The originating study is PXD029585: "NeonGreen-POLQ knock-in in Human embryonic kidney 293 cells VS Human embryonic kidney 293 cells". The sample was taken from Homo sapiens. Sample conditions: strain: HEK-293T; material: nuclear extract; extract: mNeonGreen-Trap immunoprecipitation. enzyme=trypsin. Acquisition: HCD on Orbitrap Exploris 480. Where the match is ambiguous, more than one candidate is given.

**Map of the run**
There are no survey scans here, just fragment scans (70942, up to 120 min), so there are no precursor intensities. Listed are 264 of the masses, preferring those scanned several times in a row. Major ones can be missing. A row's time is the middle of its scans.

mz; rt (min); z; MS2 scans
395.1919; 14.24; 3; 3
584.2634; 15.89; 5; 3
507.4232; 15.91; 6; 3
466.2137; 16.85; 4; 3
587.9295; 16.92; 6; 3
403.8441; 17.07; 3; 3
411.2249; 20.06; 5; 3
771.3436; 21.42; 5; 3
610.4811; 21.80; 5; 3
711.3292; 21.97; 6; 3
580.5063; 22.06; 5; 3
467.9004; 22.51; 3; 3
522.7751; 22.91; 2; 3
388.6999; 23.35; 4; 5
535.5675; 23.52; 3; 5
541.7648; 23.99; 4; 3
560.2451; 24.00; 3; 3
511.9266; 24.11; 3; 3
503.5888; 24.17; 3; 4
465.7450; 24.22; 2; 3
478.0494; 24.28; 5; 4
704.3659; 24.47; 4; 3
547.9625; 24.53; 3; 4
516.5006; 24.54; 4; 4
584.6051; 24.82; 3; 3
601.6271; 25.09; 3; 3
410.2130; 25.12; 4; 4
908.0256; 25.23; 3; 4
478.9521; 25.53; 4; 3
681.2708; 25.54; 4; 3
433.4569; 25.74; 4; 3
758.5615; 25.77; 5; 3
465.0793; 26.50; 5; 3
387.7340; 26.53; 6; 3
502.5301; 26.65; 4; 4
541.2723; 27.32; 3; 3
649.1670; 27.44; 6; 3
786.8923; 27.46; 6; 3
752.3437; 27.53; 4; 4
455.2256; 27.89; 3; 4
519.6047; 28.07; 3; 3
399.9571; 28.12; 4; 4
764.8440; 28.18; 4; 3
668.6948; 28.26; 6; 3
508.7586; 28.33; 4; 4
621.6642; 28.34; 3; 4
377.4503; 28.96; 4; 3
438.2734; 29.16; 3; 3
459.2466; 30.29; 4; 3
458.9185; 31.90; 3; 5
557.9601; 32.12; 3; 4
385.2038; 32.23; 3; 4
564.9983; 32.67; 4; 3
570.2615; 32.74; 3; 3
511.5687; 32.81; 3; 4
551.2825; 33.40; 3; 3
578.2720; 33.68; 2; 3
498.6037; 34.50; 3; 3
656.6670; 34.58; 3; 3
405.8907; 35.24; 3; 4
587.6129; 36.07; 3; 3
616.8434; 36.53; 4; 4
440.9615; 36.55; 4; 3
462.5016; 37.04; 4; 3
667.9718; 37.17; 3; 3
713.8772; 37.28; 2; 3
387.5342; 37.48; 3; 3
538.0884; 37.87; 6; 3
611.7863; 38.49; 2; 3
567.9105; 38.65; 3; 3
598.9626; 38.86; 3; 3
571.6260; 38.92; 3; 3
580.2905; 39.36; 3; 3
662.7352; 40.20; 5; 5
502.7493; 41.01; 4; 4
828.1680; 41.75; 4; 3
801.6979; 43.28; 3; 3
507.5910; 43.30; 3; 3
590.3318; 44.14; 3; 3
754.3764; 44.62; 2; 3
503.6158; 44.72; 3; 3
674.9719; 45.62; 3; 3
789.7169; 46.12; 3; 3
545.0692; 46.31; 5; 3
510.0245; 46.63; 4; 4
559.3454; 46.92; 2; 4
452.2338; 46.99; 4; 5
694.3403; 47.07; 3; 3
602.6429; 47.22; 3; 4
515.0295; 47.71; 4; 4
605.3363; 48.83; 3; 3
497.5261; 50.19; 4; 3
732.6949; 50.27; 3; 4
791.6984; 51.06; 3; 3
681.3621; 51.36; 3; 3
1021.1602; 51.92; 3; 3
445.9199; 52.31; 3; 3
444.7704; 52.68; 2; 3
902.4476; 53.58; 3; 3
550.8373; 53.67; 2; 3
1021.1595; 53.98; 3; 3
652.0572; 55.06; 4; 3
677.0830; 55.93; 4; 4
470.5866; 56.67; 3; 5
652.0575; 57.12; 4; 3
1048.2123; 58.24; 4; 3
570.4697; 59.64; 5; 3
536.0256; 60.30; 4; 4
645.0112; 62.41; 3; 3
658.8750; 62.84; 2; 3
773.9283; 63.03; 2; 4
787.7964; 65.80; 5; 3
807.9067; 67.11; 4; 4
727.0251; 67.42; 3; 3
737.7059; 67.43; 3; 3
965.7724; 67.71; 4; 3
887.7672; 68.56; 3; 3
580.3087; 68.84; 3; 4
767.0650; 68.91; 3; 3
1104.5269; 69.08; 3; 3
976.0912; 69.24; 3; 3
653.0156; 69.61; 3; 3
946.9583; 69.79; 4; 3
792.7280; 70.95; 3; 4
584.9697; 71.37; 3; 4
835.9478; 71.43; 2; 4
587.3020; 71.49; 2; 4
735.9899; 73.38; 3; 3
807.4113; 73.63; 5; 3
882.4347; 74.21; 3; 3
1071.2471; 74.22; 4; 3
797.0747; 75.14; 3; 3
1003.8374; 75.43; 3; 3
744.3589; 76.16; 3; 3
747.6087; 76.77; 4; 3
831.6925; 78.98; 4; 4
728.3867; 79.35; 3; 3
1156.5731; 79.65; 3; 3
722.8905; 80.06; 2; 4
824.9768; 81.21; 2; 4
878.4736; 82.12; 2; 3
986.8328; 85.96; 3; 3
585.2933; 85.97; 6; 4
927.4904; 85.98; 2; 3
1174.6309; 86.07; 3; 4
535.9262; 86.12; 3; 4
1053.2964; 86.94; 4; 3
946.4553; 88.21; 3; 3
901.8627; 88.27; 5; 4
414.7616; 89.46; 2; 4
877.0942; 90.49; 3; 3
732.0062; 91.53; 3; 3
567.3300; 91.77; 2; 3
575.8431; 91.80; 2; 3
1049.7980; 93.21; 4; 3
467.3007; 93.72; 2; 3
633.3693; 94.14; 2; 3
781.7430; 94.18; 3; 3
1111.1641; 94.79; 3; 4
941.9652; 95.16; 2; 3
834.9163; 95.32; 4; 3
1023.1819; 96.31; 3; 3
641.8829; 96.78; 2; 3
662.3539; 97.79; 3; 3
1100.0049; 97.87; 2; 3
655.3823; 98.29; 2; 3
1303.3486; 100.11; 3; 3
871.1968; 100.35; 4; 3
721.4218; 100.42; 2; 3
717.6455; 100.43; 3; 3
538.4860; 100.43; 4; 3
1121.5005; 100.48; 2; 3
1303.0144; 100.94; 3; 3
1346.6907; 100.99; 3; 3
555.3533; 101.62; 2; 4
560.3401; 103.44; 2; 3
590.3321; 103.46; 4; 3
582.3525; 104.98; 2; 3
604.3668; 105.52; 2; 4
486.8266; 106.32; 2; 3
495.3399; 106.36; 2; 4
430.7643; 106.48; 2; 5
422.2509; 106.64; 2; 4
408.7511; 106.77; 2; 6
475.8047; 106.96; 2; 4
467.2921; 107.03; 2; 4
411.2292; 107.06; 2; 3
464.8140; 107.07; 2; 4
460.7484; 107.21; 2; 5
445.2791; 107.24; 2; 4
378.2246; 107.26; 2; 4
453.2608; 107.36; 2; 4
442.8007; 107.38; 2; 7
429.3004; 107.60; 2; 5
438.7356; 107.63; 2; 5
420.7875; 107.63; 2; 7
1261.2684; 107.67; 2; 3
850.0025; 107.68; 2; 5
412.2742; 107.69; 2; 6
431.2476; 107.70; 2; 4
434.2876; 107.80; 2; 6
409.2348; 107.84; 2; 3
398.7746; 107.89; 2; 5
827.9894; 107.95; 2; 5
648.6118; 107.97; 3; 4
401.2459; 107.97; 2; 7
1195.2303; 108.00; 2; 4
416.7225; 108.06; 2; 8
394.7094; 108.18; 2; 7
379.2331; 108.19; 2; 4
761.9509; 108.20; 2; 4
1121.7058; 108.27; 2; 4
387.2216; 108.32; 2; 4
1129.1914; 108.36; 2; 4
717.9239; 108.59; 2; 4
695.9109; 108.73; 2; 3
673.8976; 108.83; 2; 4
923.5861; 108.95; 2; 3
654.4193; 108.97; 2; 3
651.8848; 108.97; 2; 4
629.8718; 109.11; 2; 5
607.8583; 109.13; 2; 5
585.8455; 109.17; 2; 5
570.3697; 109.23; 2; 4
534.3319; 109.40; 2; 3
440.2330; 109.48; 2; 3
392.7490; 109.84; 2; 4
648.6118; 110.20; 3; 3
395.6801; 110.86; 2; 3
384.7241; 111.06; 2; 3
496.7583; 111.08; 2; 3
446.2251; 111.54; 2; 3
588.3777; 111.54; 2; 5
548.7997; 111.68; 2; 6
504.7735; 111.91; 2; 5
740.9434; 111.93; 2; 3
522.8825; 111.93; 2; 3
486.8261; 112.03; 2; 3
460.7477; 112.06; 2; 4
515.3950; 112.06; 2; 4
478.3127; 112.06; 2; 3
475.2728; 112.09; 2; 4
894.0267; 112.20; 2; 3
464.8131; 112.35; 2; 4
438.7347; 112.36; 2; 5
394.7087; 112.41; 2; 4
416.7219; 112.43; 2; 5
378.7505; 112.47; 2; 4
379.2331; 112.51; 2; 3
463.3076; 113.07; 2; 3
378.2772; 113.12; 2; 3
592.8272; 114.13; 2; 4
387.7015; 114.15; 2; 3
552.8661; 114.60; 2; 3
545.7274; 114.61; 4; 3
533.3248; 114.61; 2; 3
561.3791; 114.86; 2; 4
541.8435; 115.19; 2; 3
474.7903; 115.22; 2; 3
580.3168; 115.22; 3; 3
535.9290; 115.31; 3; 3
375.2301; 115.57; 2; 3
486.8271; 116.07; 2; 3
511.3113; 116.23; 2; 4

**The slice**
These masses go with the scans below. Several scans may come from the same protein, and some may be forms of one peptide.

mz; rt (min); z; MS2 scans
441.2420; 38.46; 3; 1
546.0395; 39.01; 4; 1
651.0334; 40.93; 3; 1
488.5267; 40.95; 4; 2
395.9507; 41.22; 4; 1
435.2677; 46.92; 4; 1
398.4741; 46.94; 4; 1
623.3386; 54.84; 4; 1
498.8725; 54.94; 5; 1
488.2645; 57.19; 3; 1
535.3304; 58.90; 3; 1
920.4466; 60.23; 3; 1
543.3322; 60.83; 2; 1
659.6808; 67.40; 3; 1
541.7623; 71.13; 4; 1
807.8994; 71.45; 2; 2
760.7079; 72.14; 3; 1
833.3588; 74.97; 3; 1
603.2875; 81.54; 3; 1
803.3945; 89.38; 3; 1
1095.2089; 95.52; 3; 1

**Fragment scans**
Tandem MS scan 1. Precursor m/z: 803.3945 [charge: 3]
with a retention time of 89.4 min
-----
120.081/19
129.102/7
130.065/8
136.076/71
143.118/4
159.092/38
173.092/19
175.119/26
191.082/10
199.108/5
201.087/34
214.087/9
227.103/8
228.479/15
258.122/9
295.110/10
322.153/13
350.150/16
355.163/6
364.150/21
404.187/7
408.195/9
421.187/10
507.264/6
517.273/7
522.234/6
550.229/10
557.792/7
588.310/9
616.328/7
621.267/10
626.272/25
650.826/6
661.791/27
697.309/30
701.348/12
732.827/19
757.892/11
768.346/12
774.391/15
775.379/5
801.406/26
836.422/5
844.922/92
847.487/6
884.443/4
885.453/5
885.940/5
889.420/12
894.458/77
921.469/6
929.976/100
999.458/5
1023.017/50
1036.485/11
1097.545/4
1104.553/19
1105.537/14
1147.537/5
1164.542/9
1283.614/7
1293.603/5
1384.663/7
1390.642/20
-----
Potential peptides:
- AEYWAVSSLTGENVREFFFR: 0.99
Peak annotations:
y16++ 929.976
y14++ 844.922
y15++ 894.458
immonium Y 136.076
y17++ 1023.017
immonium W 159.092
b2 201.087
y13++ 801.406
y1 175.119
b3 364.150
y18++ 1104.553
immonium F 120.081
a2 173.092
internal-YW 350.150
internal-YW-CO 322.153
y11++ 701.348
y12++ 757.892
b5 621.267
internal-YWA 421.187
b4 550.229
internal-WA 258.122
y8++ 557.792
y11-NH3 1384.663
y4 616.328
y10-NH3 1283.614
y10++ 650.826
a4 522.234
y16-NH3++ 921.469
y15-H2O++ 885.453
y15-NH3++ 885.940
b11-H2O 1147.537
y8-NH3 1097.545
y6-NH3 884.443
Probable co-eluting peptide: FM(+15.99)LVLASNQPEQFDWAINDR, 3+, precursor 804.05. Ions: b2 295.110, y3 404.187, b3 408.195, b4 507.264, y4 517.273, y5 588.310, y6 774.391, y7 889.420, y8 1036.485, y9 1164.542, y11 1390.642

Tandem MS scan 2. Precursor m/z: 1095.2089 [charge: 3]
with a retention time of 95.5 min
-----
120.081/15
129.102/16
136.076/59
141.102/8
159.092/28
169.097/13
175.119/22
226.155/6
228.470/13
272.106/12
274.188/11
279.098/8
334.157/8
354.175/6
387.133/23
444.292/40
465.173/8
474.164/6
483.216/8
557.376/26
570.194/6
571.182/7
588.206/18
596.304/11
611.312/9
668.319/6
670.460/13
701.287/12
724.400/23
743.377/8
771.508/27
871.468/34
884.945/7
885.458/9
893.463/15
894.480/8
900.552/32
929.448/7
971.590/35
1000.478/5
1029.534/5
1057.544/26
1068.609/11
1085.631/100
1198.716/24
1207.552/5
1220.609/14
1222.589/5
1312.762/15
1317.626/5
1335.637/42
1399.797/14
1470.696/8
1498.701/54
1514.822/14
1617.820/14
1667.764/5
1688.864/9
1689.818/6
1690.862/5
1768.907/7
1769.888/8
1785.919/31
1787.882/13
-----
Potential peptides:
- KPGAQEIFWYDYPACDSNINAETIIGLVR: 0.99
Peak annotations:
y10 1085.631
immonium Y 136.076
b12 1498.701
b11 1335.637
y4 444.292
y9 971.590
b8 871.468
y8 900.552
y17 1785.919
immonium W 159.092
y7 771.508
b9 1057.544
y5 557.376
y11 1198.716
internal-PACD 387.133
b7 724.400
y1 175.119
internal-PACDSN 588.206
y17++ 893.463
y12 1312.762
immonium F 120.081
b10 1220.609
y13 1399.797
y15 1617.820
y14 1514.822
y6 670.460
b4-NH3++ 169.097
internal-PAC 272.106
internal-PGAQEI 596.304
y10-NH3 1068.609
y2 274.188
b6 611.312
y16 1688.864
internal-FW 334.157
internal-PGAQE 483.216
a12 1470.696
internal-YD 279.098
y17-NH3++ 884.945
b2 226.155
internal-PACDS 474.164
b11++ 668.319
internal-PGAQ 354.175
b11-H2O 1317.626

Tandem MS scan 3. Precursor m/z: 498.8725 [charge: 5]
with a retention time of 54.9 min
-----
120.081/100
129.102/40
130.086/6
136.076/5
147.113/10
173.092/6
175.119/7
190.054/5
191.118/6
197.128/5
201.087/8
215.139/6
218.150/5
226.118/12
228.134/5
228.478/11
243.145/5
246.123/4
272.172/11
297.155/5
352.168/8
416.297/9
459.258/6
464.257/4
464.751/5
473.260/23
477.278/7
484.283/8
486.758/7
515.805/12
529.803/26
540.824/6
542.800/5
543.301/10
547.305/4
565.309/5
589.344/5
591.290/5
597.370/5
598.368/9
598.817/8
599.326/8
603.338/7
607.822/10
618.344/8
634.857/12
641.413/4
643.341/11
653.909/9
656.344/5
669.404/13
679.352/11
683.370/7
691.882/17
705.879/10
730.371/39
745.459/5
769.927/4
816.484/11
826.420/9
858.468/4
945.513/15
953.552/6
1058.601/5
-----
Potential peptides:
- KFRPLSSELFAELNKPQESAAK: 0.99
Peak annotations:
immonium F 120.081
y1-H2O 129.102
y7 730.371
b9++ 529.803
b8++ 473.260
b8 945.513
internal-PQ 226.118
y12++ 643.341
y10++ 543.301
y11++ 607.822
y1 147.113
y11-H2O++ 598.817
internal-AE 201.087
b10++ 603.338
y9++ 486.758
y1-NH3 130.086
internal-AE-CO 173.092
internal-LN 228.134
internal-NK 243.145
b9 1058.601
b8-NH3++ 464.751
y2 218.150
b8-H2O++ 464.257
y8 858.468

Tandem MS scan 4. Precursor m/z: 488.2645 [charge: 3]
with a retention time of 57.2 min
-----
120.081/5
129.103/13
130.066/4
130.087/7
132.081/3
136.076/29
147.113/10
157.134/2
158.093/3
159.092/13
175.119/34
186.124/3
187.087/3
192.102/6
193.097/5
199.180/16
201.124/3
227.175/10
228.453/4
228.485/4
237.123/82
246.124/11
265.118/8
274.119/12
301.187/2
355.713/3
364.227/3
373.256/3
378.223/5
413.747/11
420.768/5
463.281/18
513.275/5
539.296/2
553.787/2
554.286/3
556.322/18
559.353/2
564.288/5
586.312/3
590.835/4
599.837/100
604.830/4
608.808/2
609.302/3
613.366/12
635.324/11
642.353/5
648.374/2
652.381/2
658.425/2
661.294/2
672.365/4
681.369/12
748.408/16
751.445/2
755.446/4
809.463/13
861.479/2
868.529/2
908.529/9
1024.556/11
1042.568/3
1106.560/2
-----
Potential peptides:
- TYSWVGRPLLDR: 0.99
Peak annotations:
y10++ 599.837
a2 237.123
y1 175.119
immonium Y 136.076
y9++ 556.322
y8++ 463.281
internal-LL-CO 199.180
y7-NH3 809.463
immonium W 159.092
internal-SW 274.119
y5 613.366
y11++ 681.369
internal-SW-CO 246.124
y7++ 413.747
internal-LL 227.175
y8-NH3 908.529
b2 265.118
y11-H2O++ 672.365
y10-H2O++ 590.835
y1-NH3 158.093

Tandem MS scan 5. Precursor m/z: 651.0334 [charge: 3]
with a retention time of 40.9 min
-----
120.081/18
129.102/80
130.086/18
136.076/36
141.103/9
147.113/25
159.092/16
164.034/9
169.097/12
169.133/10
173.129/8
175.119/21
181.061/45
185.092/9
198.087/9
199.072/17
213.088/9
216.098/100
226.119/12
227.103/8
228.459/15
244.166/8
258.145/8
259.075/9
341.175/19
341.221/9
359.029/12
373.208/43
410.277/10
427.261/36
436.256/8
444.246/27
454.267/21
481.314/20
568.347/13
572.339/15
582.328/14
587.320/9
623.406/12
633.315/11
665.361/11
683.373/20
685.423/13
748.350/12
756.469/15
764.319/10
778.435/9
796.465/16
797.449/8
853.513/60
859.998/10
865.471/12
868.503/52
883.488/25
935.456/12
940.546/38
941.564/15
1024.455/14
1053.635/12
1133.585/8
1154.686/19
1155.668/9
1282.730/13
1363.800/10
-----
Potential peptides:
- SQPDKLQTLSPALKAPEK: 0.99
Peak annotations:
b2 216.098
y1-H2O 129.102
y8 853.513
y16++ 868.503
y3 373.208
y9 940.546
y8++ 427.261
y4 444.246
y1 147.113
internal-PDKL 454.267
internal-PALKA 481.314
internal-PDKLQT 683.373
y11 1154.686
y1-NH3 130.086
b2-NH3 199.072
y5 572.339
y7 756.469
internal-PDKLQ 582.328
y12 1282.730
y6 685.423
internal-PA 169.097
internal-QP 226.119
y10 1053.635
internal-PALK 410.277
y16-NH3++ 859.998
internal-SP 185.092
internal-PA-CO 141.103
internal-PD 213.088
b2-H2O 198.087
internal-PE 227.103
y2-H2O 258.145

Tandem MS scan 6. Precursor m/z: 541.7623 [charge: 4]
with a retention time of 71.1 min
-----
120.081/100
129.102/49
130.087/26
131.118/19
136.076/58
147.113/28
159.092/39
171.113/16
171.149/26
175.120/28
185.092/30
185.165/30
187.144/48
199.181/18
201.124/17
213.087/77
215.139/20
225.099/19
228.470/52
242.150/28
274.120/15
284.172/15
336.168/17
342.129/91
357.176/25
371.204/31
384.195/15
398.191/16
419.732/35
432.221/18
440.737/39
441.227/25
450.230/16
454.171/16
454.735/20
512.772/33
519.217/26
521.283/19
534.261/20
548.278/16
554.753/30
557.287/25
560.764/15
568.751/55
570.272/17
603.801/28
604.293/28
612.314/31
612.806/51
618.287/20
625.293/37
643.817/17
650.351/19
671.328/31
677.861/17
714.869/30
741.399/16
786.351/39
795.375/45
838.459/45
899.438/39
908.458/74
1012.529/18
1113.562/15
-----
Potential peptides:
- QDIMYNLFDWPTHKEAR: 0.90
Peak annotations:
immonium F 120.081
immonium Y 136.076
y7 838.459
immonium W 159.092
y7++ 419.732
y8++ 512.772
y6++ 371.204
y1 175.120
b3 357.176
y9++ 570.272
internal-PTH 336.168
y10++ 643.817
y6 741.399
Probable co-eluting peptide: SNHDKNVIPDEVLQTLLDHYSHK, 5+, precursor 541.28. Ions: y1 147.113, y2 284.172, b4 454.171, y5 671.328, y6 786.351, b7 795.375, y7 899.438, b8 908.458, y8 1012.529

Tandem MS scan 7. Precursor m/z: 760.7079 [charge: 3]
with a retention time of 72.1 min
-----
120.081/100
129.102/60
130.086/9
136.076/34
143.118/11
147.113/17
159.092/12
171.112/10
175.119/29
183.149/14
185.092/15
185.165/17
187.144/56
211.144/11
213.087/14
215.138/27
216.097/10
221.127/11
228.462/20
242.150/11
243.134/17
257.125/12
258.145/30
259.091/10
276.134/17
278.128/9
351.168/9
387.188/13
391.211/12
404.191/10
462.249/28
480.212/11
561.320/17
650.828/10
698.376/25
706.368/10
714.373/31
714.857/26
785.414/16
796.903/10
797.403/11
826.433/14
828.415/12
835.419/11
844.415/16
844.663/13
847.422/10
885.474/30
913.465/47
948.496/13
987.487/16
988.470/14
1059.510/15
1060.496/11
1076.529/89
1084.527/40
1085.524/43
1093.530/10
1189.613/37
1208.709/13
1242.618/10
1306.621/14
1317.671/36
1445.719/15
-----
Potential peptides:
- SGLEEATFQQIYSQHVALCR: 0.99
Peak annotations:
immonium F 120.081
y9 1076.529
y8 913.465
y10 1189.613
y11 1317.671
immonium Y 136.076
b3 258.145
y1 175.119
y4 462.249
internal-LE-CO 215.138
y12-NH3++ 714.857
y6 698.376
internal-LE 243.134
y5 561.320
internal-FQ 276.134
y9-NH3 1059.510
y12 1445.719
y7 826.433
b4 387.188
y3 391.211
internal-QQ 257.125
internal-QI 242.150
y13++ iso1 797.403
internal-GL-CO 143.118
internal-SQ 216.097
internal-FQQ 404.191
y11-NH3++ 650.828
internal-GL 171.112
internal-EE 259.091
y14++ 847.422
y13++ 796.903
y2 278.128

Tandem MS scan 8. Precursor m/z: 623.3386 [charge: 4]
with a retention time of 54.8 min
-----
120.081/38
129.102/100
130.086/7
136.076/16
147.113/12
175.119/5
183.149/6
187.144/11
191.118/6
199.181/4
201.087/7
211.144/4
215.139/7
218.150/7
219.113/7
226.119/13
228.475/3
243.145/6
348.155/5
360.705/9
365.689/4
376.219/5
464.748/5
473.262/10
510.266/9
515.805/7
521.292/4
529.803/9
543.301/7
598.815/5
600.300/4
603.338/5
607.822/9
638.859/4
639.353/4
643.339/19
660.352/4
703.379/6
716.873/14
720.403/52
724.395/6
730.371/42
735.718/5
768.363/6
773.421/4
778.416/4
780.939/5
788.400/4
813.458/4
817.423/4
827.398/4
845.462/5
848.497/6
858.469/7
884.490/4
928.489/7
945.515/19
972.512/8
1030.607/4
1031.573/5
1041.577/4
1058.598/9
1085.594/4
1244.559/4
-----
The same neutral mass as scan 3, at another charge and at about the same time. Recurring here: scan 3's b10++, y1, y2, y7, y8, y10++, y11++ and y12++.
Potential peptides:
- KFRPLSSELFAELNKPQESAAK: 0.99
Peak annotations:
y1-H2O 129.102
y7 730.371
immonium F 120.081
b8 945.515
y12++ 643.339
y13++ 716.873
internal-PQ 226.119
y1 147.113
b8++ 473.262
y11++ 607.822
b9++ 529.803
b9 1058.598
y9 972.512
y2 218.150
y1-NH3 130.086
y10++ 543.301
b8-NH3 928.489
y8 858.469
internal-FA 219.113
internal-AE 201.087
b12++ 703.379
internal-PL-CO 183.149
internal-NK 243.145
internal-FA-CO 191.118
b10++ 603.338
internal-FAE 348.155
b8-NH3++ 464.748
y4 376.219
y11-H2O++ 598.815
b9-NH3 1041.577
b11++ 638.859
a9 1030.607
y7++ 365.689
b9-NH3++ 521.292
y10 1085.594
y14++ 773.421
internal-PL 211.144

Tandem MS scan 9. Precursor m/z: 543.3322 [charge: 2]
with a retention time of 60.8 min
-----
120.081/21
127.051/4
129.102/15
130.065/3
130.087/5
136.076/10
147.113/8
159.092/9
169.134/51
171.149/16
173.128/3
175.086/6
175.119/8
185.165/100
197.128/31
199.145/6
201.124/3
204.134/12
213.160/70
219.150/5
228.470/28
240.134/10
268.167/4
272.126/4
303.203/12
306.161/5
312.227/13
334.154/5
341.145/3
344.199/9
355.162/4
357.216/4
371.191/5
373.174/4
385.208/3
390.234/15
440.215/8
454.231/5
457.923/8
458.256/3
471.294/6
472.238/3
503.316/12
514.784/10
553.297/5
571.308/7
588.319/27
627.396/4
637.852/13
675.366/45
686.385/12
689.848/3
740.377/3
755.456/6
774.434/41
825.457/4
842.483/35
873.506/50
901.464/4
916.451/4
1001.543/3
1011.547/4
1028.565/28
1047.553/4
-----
Potential peptides:
- VIVVGDLSVGK: 0.99
Peak annotations:
a2 185.165
b2 213.160
y9 873.506
y7 675.366
y8 774.434
internal-VV-CO 171.149
y1-H2O 129.102
y4 390.234
b3 312.227
y2 204.134
y5 503.316
y3 303.203
y1 147.113
internal-VV 199.145
internal-VVGD 371.191
y1-NH3 130.087
internal-VGD 272.126
internal-GDLS 373.174
internal-LS-CO 173.128
internal-VGDL 385.208
internal-LS 201.124

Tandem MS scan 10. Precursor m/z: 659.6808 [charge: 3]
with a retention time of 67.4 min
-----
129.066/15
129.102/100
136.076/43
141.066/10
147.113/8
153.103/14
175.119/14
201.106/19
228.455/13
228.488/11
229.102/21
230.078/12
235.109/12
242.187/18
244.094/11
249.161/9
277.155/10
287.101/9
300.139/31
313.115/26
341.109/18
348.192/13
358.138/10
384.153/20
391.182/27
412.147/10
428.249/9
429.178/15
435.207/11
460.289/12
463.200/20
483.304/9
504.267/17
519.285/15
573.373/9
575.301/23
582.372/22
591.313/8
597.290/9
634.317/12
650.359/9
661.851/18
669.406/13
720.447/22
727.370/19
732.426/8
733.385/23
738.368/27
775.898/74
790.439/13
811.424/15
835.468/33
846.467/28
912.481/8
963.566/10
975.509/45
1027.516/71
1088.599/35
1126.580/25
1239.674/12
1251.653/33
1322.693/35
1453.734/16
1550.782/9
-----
Potential peptides:
- VRLNVSQDDVLYALKDE: 0.99
Peak annotations:
b9 1027.516
immonium Y 136.076
y6 738.368
y3 391.182
b10 1126.580
y5 575.301
b5 582.372
y4 504.267
internal-LYA 348.192
b6 669.406
b11 1239.674
b4 483.304
internal-ALKD 428.249

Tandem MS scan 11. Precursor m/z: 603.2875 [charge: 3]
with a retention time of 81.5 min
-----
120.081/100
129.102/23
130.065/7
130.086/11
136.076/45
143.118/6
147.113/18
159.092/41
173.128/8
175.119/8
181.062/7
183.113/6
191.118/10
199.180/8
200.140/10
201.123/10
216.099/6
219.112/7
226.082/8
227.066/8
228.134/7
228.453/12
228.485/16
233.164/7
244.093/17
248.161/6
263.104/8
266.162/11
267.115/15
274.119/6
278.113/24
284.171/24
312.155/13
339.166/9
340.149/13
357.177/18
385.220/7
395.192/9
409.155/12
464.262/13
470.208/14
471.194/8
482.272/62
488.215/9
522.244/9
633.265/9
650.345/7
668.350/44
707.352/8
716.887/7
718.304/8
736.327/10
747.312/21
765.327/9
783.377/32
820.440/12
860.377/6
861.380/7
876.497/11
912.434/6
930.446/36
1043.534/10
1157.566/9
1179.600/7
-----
Against scan 6, this peptide measures about 356.18 Da lighter. Shared peaks include that scan's b3. Moved by the same mass: scan 6's y6 to 385.220 (y3 here), y7 to 482.272 (y4 here).
Potential peptides:
- QDIMYNLFDWPTHK: 0.99
Peak annotations:
immonium F 120.081
y4 482.272
immonium Y 136.076
y5 668.350
immonium W 159.092
y7 930.446
y6 783.377
internal-YN 278.113
y2 284.171
y1-H2O 129.102
b6-H2O 747.312
b3 357.177
y1 147.113
b2 244.093
b4-H2O 470.208
b3-NH3 340.149
y4-H2O 464.262
internal-MYN 409.155
y2-H2O 266.162
y1-NH3 130.086
internal-NL-CO 200.140
y8 1043.534
b3-H2O 339.166
b6 765.327
b4 488.215
internal-WPTH 522.244
y9 1157.566
b5-H2O 633.265
b4-NH3 471.194
b2-NH3 227.066
b2-H2O 226.082
internal-FD 263.104
b7-NH3 861.380
y5-H2O 650.345
y3 385.220
internal-NL 228.134
a2 216.099
y7-H2O 912.434

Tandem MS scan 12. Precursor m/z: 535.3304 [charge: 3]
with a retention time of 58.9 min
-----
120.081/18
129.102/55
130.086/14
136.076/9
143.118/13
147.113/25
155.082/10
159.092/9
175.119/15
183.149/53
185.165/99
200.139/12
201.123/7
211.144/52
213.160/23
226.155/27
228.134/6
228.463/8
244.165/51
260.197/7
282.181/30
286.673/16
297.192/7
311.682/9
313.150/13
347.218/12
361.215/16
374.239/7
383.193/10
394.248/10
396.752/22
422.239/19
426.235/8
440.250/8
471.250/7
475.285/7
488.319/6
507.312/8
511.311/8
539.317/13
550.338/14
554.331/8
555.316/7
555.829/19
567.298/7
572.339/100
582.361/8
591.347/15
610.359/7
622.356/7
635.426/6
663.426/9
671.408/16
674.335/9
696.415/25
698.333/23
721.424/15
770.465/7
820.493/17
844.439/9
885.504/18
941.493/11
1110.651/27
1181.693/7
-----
Potential peptides:
- VIPLAPKDVVPTNLK: 0.99
Peak annotations:
y5 572.339
a2 185.165
y1-H2O 129.102
internal-PLA 282.181
y10 1110.651
y13++ 696.415
y1 147.113
b2 213.160
y10++ 555.829
y8 885.504
y5++ 286.673
y6 671.408
y11++ 591.347
y1-NH3 130.086
internal-PKDVV 539.317
internal-PTN 313.150
internal-PTNL 426.235
internal-PKDV 440.250
y5-H2O 554.331
internal-PLAPKD 622.356
y2 260.197
y4 475.285
y3 374.239
internal-APK 297.192
y11 1181.693
y5-NH3 555.316
Probable co-eluting peptide: KLPPGGIPGIDLSDPK, 3+, precursor 535.31. Ions: y2 244.165, b6 550.338, y6 674.335, y8 844.439, y9 941.493

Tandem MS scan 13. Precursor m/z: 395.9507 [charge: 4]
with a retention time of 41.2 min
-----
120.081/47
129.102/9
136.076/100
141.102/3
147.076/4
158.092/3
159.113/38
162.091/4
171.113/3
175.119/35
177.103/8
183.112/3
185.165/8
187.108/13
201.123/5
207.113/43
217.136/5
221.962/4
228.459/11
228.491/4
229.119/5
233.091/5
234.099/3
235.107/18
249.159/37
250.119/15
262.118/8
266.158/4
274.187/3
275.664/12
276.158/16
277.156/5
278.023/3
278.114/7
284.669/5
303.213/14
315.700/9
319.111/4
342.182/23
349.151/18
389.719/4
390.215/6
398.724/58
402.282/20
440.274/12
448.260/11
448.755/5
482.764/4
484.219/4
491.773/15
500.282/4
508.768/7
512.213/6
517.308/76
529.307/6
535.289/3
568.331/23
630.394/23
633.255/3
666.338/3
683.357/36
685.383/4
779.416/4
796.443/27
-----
Potential peptides:
- SFNYSSVLDQHKR: 0.99
Peak annotations:
immonium Y 136.076
y6++ 398.724
immonium F 120.081
a2 207.113
internal-SV-CO 159.113
y5 683.357
y1 175.119
y6 796.443
y5++ 342.182
y4 568.331
b3 349.151
b2 235.107
y4-NH3++ 276.158
internal-NY-CO 250.119
y8++ 491.773
y2 303.213
internal-SV 187.108
y3 440.274
y7++ 448.260
y5+++ 228.459
internal-FN 262.118
internal-NY 278.114
y6-NH3++ 390.215
b4 512.213
y4++ 284.669
internal-LD-CO 201.123
internal-LD 229.119
y6-H2O++ 389.719
a4 484.219
y8-H2O++ 482.764
y6-NH3 779.416
y9++ 535.289
y5-NH3 666.338
y1-NH3 158.092

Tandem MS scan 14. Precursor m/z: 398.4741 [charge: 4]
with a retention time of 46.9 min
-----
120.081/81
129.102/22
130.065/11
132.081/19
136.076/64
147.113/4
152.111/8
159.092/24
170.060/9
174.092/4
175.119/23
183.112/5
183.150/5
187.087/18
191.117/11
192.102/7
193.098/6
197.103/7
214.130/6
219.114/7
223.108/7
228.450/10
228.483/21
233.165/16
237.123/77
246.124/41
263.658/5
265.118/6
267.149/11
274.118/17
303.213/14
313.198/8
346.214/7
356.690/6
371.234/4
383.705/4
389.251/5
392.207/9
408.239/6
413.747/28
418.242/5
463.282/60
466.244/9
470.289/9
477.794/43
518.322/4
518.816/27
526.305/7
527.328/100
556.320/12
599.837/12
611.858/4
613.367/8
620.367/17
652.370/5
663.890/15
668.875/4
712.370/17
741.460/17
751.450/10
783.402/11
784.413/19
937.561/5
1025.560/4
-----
Compared with scan 4, this peptide measures about 128.10 Da heavier. Recurring here: that scan's b2. Shifted by that mass, divided by the ion's charge: scan 4's y1 to 303.213 (y2 here), y5 to 741.460 (y6 here), y7++ to 477.794 (y8++ here), y8++ to 527.328 (y9++ here), y9++ to 620.367 (y10++ here).
Potential peptides:
- TYSWVGRPLLDRK: 0.99
Peak annotations:
y9++ 527.328
a2 237.123
immonium Y 136.076
y8++ 477.794
internal-SW-CO 246.124
y9-NH3++ 518.816
immonium W 159.092
y1-H2O 129.102
internal-SW 274.118
y6 741.460
y10++ 620.367
y11++ 663.890
y2 303.213
internal-VGR 313.198
y2++ 152.111
internal-GR 214.130
b2 265.118
y3 418.242
y8-NH3 937.561
y1 147.113
y10-NH3++ 611.858
y6++ 371.234
y9-H2O++ 518.322

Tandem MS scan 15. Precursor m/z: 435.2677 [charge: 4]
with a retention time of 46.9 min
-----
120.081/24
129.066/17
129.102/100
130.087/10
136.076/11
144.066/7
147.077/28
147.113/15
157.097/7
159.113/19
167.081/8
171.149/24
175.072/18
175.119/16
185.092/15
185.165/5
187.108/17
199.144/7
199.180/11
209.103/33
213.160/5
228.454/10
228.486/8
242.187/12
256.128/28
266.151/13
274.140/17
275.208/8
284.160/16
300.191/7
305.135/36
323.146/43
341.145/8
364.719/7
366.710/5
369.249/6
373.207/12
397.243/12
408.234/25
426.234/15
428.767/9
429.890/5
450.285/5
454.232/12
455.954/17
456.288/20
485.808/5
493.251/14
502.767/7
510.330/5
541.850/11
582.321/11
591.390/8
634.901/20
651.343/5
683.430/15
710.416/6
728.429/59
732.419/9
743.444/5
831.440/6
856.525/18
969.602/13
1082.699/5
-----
Potential peptides:
- SSVVPSVILKPENIKK: 0.99
Peak annotations:
y1-H2O 129.102
y6 728.429
a2 147.077
b3-H2O 256.128
y11++ 634.901
y12+++ iso1 456.288
b2 175.072
y7 856.525
b3 274.140
y12+++ 455.954
internal-VPS 284.160
y12++ 683.430
y1 147.113
internal-VPS-H2O 266.151
y8 969.602
internal-PSVI 397.243
b4 373.207
internal-PENI 454.232
y9++ 541.850
internal-PENIK 582.321
y1-NH3 130.087
y7++ 428.767
b14++ 732.419
internal-PEN 341.145
y10++ 591.390
y2 275.208
y6++ 364.719
internal-SVI 300.191
y6-H2O 710.416
internal-PSVIL 510.330
y9 1082.699

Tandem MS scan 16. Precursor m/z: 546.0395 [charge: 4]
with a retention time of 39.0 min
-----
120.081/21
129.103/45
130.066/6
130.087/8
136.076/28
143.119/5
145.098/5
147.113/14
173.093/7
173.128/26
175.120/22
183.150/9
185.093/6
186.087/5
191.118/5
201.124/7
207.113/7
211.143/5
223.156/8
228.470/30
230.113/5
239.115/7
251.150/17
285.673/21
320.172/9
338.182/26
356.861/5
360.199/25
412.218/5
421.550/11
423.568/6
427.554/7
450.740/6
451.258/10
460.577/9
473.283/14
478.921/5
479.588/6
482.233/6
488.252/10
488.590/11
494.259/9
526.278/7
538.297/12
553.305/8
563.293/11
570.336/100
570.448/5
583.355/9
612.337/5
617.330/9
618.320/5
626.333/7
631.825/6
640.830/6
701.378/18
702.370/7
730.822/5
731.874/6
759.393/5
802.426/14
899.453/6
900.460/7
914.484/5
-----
Potential peptides:
- SLHLSPQHITHQTMPIGQR: 0.99
Peak annotations:
y5 570.336
a2 173.128
b3 338.182
y3 360.199
y1 175.120
y5++ 285.673
y6 701.378
internal-LH 251.150
y4 473.283
y7 802.426
b5 538.297
b13+++ 494.259
internal-PI-CO 183.150
b12+++ 460.577
b3-H2O 320.172
internal-LH-CO 223.156
y5-NH3 553.305
internal-TH 239.115
b2 201.124
b8 900.460
b11++ 626.333
b13-H2O++ 731.874
b8++ 450.740
internal-SP 185.093
internal-GQ 186.087
internal-PI 211.143
internal-QT 230.113

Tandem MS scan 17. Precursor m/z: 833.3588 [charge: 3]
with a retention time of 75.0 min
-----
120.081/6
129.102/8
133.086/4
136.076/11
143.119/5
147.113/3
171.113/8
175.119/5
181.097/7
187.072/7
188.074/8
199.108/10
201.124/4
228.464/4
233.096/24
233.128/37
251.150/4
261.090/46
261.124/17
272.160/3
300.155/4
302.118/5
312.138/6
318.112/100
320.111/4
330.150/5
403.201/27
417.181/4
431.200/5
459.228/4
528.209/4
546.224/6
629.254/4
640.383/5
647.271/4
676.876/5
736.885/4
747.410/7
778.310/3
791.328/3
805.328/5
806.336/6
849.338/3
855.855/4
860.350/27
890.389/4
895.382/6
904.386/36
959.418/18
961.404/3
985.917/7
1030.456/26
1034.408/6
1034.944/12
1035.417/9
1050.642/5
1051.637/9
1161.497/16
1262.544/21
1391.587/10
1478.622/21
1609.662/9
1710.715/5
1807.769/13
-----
Potential peptides:
- MEGLPYPTMSETMAVCS(-18.01)H(+15.99)LGSCR: 0.90
Peak annotations:
b3 318.112
b2 261.090
internal-PY-CO 233.128
y17++ 904.386
a4 403.201
y8 860.350
y10 1030.456
a2 233.096
y12 1262.544
y14 1478.622
y9 959.418
internal-PY 261.124
y11 1161.497
y17 1807.769
immonium Y 136.076
internal-PT 199.108
y13 1391.587
y15 1609.662
internal-GL 171.113
internal-PT-H2O 181.097
y18++ 985.917
internal-EG 187.072
internal-PTMSE 546.224
internal-PTM-H2O 312.138
y17-H2O++ 895.382
internal-GL-CO 143.119
y1 175.119
internal-PTM 330.150
y16 1710.715
y15++ 805.328
b4 431.200
internal-EGL 300.155
internal-PTMSET 647.271
y16++ 855.855
internal-PTMS 417.181

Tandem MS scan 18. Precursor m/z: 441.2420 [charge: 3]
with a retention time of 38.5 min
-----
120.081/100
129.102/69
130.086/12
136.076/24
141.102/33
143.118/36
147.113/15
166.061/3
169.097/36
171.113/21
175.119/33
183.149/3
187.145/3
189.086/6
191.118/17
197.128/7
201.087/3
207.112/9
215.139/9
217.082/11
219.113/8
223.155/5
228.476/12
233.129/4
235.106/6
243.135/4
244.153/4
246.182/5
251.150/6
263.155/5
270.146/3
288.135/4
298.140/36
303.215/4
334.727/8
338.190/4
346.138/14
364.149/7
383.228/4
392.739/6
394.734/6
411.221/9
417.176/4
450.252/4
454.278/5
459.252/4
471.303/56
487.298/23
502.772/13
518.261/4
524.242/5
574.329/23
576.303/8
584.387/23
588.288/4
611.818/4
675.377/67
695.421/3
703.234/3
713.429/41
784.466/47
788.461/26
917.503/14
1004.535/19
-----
Potential peptides:
- VAFSEITSPSKR: 0.99
Peak annotations:
immonium F 120.081
y6 675.377
a2 143.118
y1 175.119
y7 788.461
y5 574.329
y4 487.298
b2 171.113
y9 1004.535
internal-AF-CO 191.118
internal-FSE-H2O 346.138
y8 917.503
y9++ 502.772
internal-SE 217.082
internal-FS-CO 207.112
internal-IT 215.139
internal-AF 219.113
y10++ 576.303
internal-IT-H2O 197.128
internal-FSE 364.149
internal-FS 235.106
y7++ 394.734
internal-TS 189.086
y8++ 459.252
internal-EI 243.135
y8-H2O++ 450.252
y11++ 611.818
y2 303.215
y4++ 244.153
y6++ 338.190
internal-IT-CO 187.145

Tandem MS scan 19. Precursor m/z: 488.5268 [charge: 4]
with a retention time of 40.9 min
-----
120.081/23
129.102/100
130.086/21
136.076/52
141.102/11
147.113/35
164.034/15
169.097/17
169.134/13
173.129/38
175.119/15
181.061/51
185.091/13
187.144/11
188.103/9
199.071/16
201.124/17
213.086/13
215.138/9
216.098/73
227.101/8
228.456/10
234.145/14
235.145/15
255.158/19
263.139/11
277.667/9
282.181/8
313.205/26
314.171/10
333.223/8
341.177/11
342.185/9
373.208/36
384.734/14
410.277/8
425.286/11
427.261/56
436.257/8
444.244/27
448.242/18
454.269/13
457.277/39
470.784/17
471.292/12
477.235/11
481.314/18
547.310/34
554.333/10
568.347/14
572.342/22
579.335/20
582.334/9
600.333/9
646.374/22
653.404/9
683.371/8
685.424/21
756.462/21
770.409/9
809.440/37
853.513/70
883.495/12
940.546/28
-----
Same neutral mass as scan 5, at another charge and at about the same time. Recurring here: scan 5's y3, y4, y5, y6, y7, y8, y8++ and y9.
Potential peptides:
- SQPDKLQTLSPALKAPEK: 0.99
Peak annotations:
y1-H2O 129.102
b2 216.098
y8 853.513
y8++ 427.261
y3 373.208
y1 147.113
y9 940.546
y4 444.244
y5 572.342
y6 685.424
y1-NH3 130.086
y7 756.462
y16+++ 579.335
internal-PALKA 481.314
b2-NH3 199.071
internal-PDKL 454.269
internal-KLQT 471.292
y5-H2O 554.333
a2 188.103
y5-H2O++ 277.667
internal-PAL 282.181
internal-PALK 410.277
internal-PDKLQT 683.371
Probable co-eluting peptide: TVKQPVYVVDVSK, 3+, precursor 487.95. Ions: b2 201.124, y2 234.145, y4 448.242, b4 457.277, y5 547.310, y6 646.374, y7 809.440

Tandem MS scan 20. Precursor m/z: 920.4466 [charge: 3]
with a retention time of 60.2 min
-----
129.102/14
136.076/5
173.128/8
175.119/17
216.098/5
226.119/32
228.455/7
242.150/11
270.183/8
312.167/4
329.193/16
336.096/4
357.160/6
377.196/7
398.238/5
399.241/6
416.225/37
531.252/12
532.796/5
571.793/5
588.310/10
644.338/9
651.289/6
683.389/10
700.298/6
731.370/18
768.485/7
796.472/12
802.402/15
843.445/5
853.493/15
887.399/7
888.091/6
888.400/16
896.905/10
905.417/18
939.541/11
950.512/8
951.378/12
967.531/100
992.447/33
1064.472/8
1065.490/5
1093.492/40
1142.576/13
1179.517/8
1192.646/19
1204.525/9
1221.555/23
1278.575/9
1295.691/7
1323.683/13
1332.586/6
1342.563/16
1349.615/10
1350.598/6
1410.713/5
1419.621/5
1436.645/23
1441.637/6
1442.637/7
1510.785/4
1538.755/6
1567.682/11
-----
Potential peptides:
- RLELGNLGNPQMSQQTSCASLDSPGR: 0.99
Peak annotations:
b9 967.531
y11 1093.492
y4 416.225
y10 992.447
internal-PQ 226.119
y12 1221.555
y14 1436.645
b11 1192.646
y9 905.417
y7 731.370
y1 175.119
y3 329.193
y8 802.402
b8 853.493
b12 1323.683
b7 796.472
y5 531.252
a9 939.541
y15 1567.682
b6 683.389
b11-NH3++ 588.310
y13 1349.615
y17++ 896.905
y12-NH3 1204.525
y6 644.338
b9-NH3 950.512
y9-H2O 887.399
a12 1295.691
y13-NH3 1332.586
internal-PQM 357.160
internal-SQ 216.098
b13 1410.713
y14-NH3 1419.621
b10++ 532.796
y3-NH3 312.167
Probable co-eluting peptide: GVIQVYDLGQDGQGM(+15.99)SR, 2+, precursor 919.94. Ions: b3 270.183, b4 398.238, y6 651.289, y12 1342.563, y13 1441.637

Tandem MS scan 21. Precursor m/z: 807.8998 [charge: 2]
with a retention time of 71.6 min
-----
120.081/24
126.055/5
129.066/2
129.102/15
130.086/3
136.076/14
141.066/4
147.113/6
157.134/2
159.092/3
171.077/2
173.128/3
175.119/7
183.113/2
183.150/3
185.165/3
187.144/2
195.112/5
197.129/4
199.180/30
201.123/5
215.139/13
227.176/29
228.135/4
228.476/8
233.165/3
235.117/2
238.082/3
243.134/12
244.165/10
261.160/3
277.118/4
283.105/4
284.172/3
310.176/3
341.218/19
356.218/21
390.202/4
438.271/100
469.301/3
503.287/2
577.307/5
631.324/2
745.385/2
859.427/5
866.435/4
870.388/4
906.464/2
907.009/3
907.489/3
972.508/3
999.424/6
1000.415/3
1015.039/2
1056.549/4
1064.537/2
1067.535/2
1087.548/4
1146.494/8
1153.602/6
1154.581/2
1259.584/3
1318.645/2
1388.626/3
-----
Potential peptides:
- LLELFEDDSDPPPK: 0.99
Peak annotations:
y4 438.271
a2 199.180
b2 227.176
immonium F 120.081
b3 356.218
y3 341.218
y1-H2O 129.102
internal-LE-CO 215.139
internal-LE 243.134
y2 244.165
y10 1146.494
y9 999.424
y1 147.113
internal-PP 195.112
internal-ELF 390.202
y8 870.388
internal-FE 277.118
y11 1259.584
y1-NH3 130.086
internal-LF 261.160
y12 1388.626
internal-LF-CO 233.165
b4 469.301
internal-LELF 503.287

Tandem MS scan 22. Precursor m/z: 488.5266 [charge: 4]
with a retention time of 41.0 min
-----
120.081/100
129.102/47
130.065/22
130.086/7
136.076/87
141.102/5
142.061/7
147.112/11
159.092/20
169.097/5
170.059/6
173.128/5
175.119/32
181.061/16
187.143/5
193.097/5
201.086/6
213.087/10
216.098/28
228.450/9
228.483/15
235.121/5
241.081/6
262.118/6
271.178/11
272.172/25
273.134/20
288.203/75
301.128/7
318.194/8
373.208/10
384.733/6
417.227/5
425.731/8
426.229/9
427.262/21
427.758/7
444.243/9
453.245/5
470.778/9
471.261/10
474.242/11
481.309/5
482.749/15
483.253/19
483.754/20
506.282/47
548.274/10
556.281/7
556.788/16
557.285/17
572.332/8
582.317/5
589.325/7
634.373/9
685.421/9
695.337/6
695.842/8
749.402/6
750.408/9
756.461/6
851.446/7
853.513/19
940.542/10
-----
The same precursor as scan 19 and at about the same time. The peaks in common include scan 19's y3, y4, y5, y6, y7, y8, y8++ and y9.
Potential peptides:
- SQPDKLQTLSPALKAPEK: 0.99
Peak annotations:
b9++ 506.282
y1-H2O 129.102
b2 216.098
y8++ 427.262
y8 853.513
y1 147.112
y9 940.542
y3 373.208
y4-H2O 426.229
y4 444.243
y6 685.421
y9++ 470.778
y5 572.332
y1-NH3 130.086
b5 556.281
b11-H2O++ 589.325
y7 756.461
internal-PALKA 481.309

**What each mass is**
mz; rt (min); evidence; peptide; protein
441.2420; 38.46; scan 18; VAFSEITSPSKR; ORC1
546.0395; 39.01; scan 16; SLHLSPQHITHQTMPIGQR; ZFP62
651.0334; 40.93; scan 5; SQPDKLQTLSPALKAPEK; ORC1
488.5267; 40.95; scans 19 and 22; SQPDKLQTLSPALKAPEK; ORC1
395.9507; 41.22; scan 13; SFNYSSVLDQHKR; ZFP62
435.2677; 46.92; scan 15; SSVVPSVILKPENIKK; ORC1
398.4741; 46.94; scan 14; TYSWVGRPLLDRK; ORC1
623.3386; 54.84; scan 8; KFRPLSSELFAELNKPQESAAK; ORC1
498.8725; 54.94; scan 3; KFRPLSSELFAELNKPQESAAK; ORC1
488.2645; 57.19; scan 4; TYSWVGRPLLDR; ORC1
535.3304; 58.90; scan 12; VIPLAPKDVVPTNLK; ORC1
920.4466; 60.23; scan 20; RLELGNLGNPQMSQQTSCASLDSPGR; ORC1
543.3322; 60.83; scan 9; VIVVGDLSVGK; RAB34
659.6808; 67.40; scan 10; VRLNVSQDDVLYALKDE; ORC1
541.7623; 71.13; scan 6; QDIMYNLFDWPTHKEAR; ORC1
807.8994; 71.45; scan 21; LLELFEDDSDPPPK; ORC1
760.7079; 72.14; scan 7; SGLEEATFQQIYSQHVALCR; ORC1
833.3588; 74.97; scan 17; MEGLPYPTMSETMAVCS(-18.01)H(+15.99)LGSCR; ORC1
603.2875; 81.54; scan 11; QDIMYNLFDWPTHK; ORC1
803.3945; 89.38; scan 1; AEYWAVSSLTGENVREFFFR; RAB34
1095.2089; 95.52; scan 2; KPGAQEIFWYDYPACDSNINAETIIGLVR; ORC1

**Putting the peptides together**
- Scans 1 and 9: 2 peptides of Ras-related protein Rab-34 (RAB34, Q9BZG1). These scans cover residues 55-65 and 192-211 of its 259 residues.
- Scans 2, 3, 4, 5, 6, 7, 8, 10, 11, 12, 14, 15, 17, 18, 19, 20, 21 and 22: 15 peptides of Origin recognition complex subunit 1 (ORC1, Q13415). These scans cover residues 13-25, 68-81, 106-149, 164-185, 236-261, 266-295, 345-360, 630-646, 788-830 and 845-861 of its 861 residues.
- Scans 13 and 16: 2 peptides of Zinc finger protein 62 homolog (ZFP62, Q8NB50). These scans cover residues 93-111 and 233-245 of its 900 residues.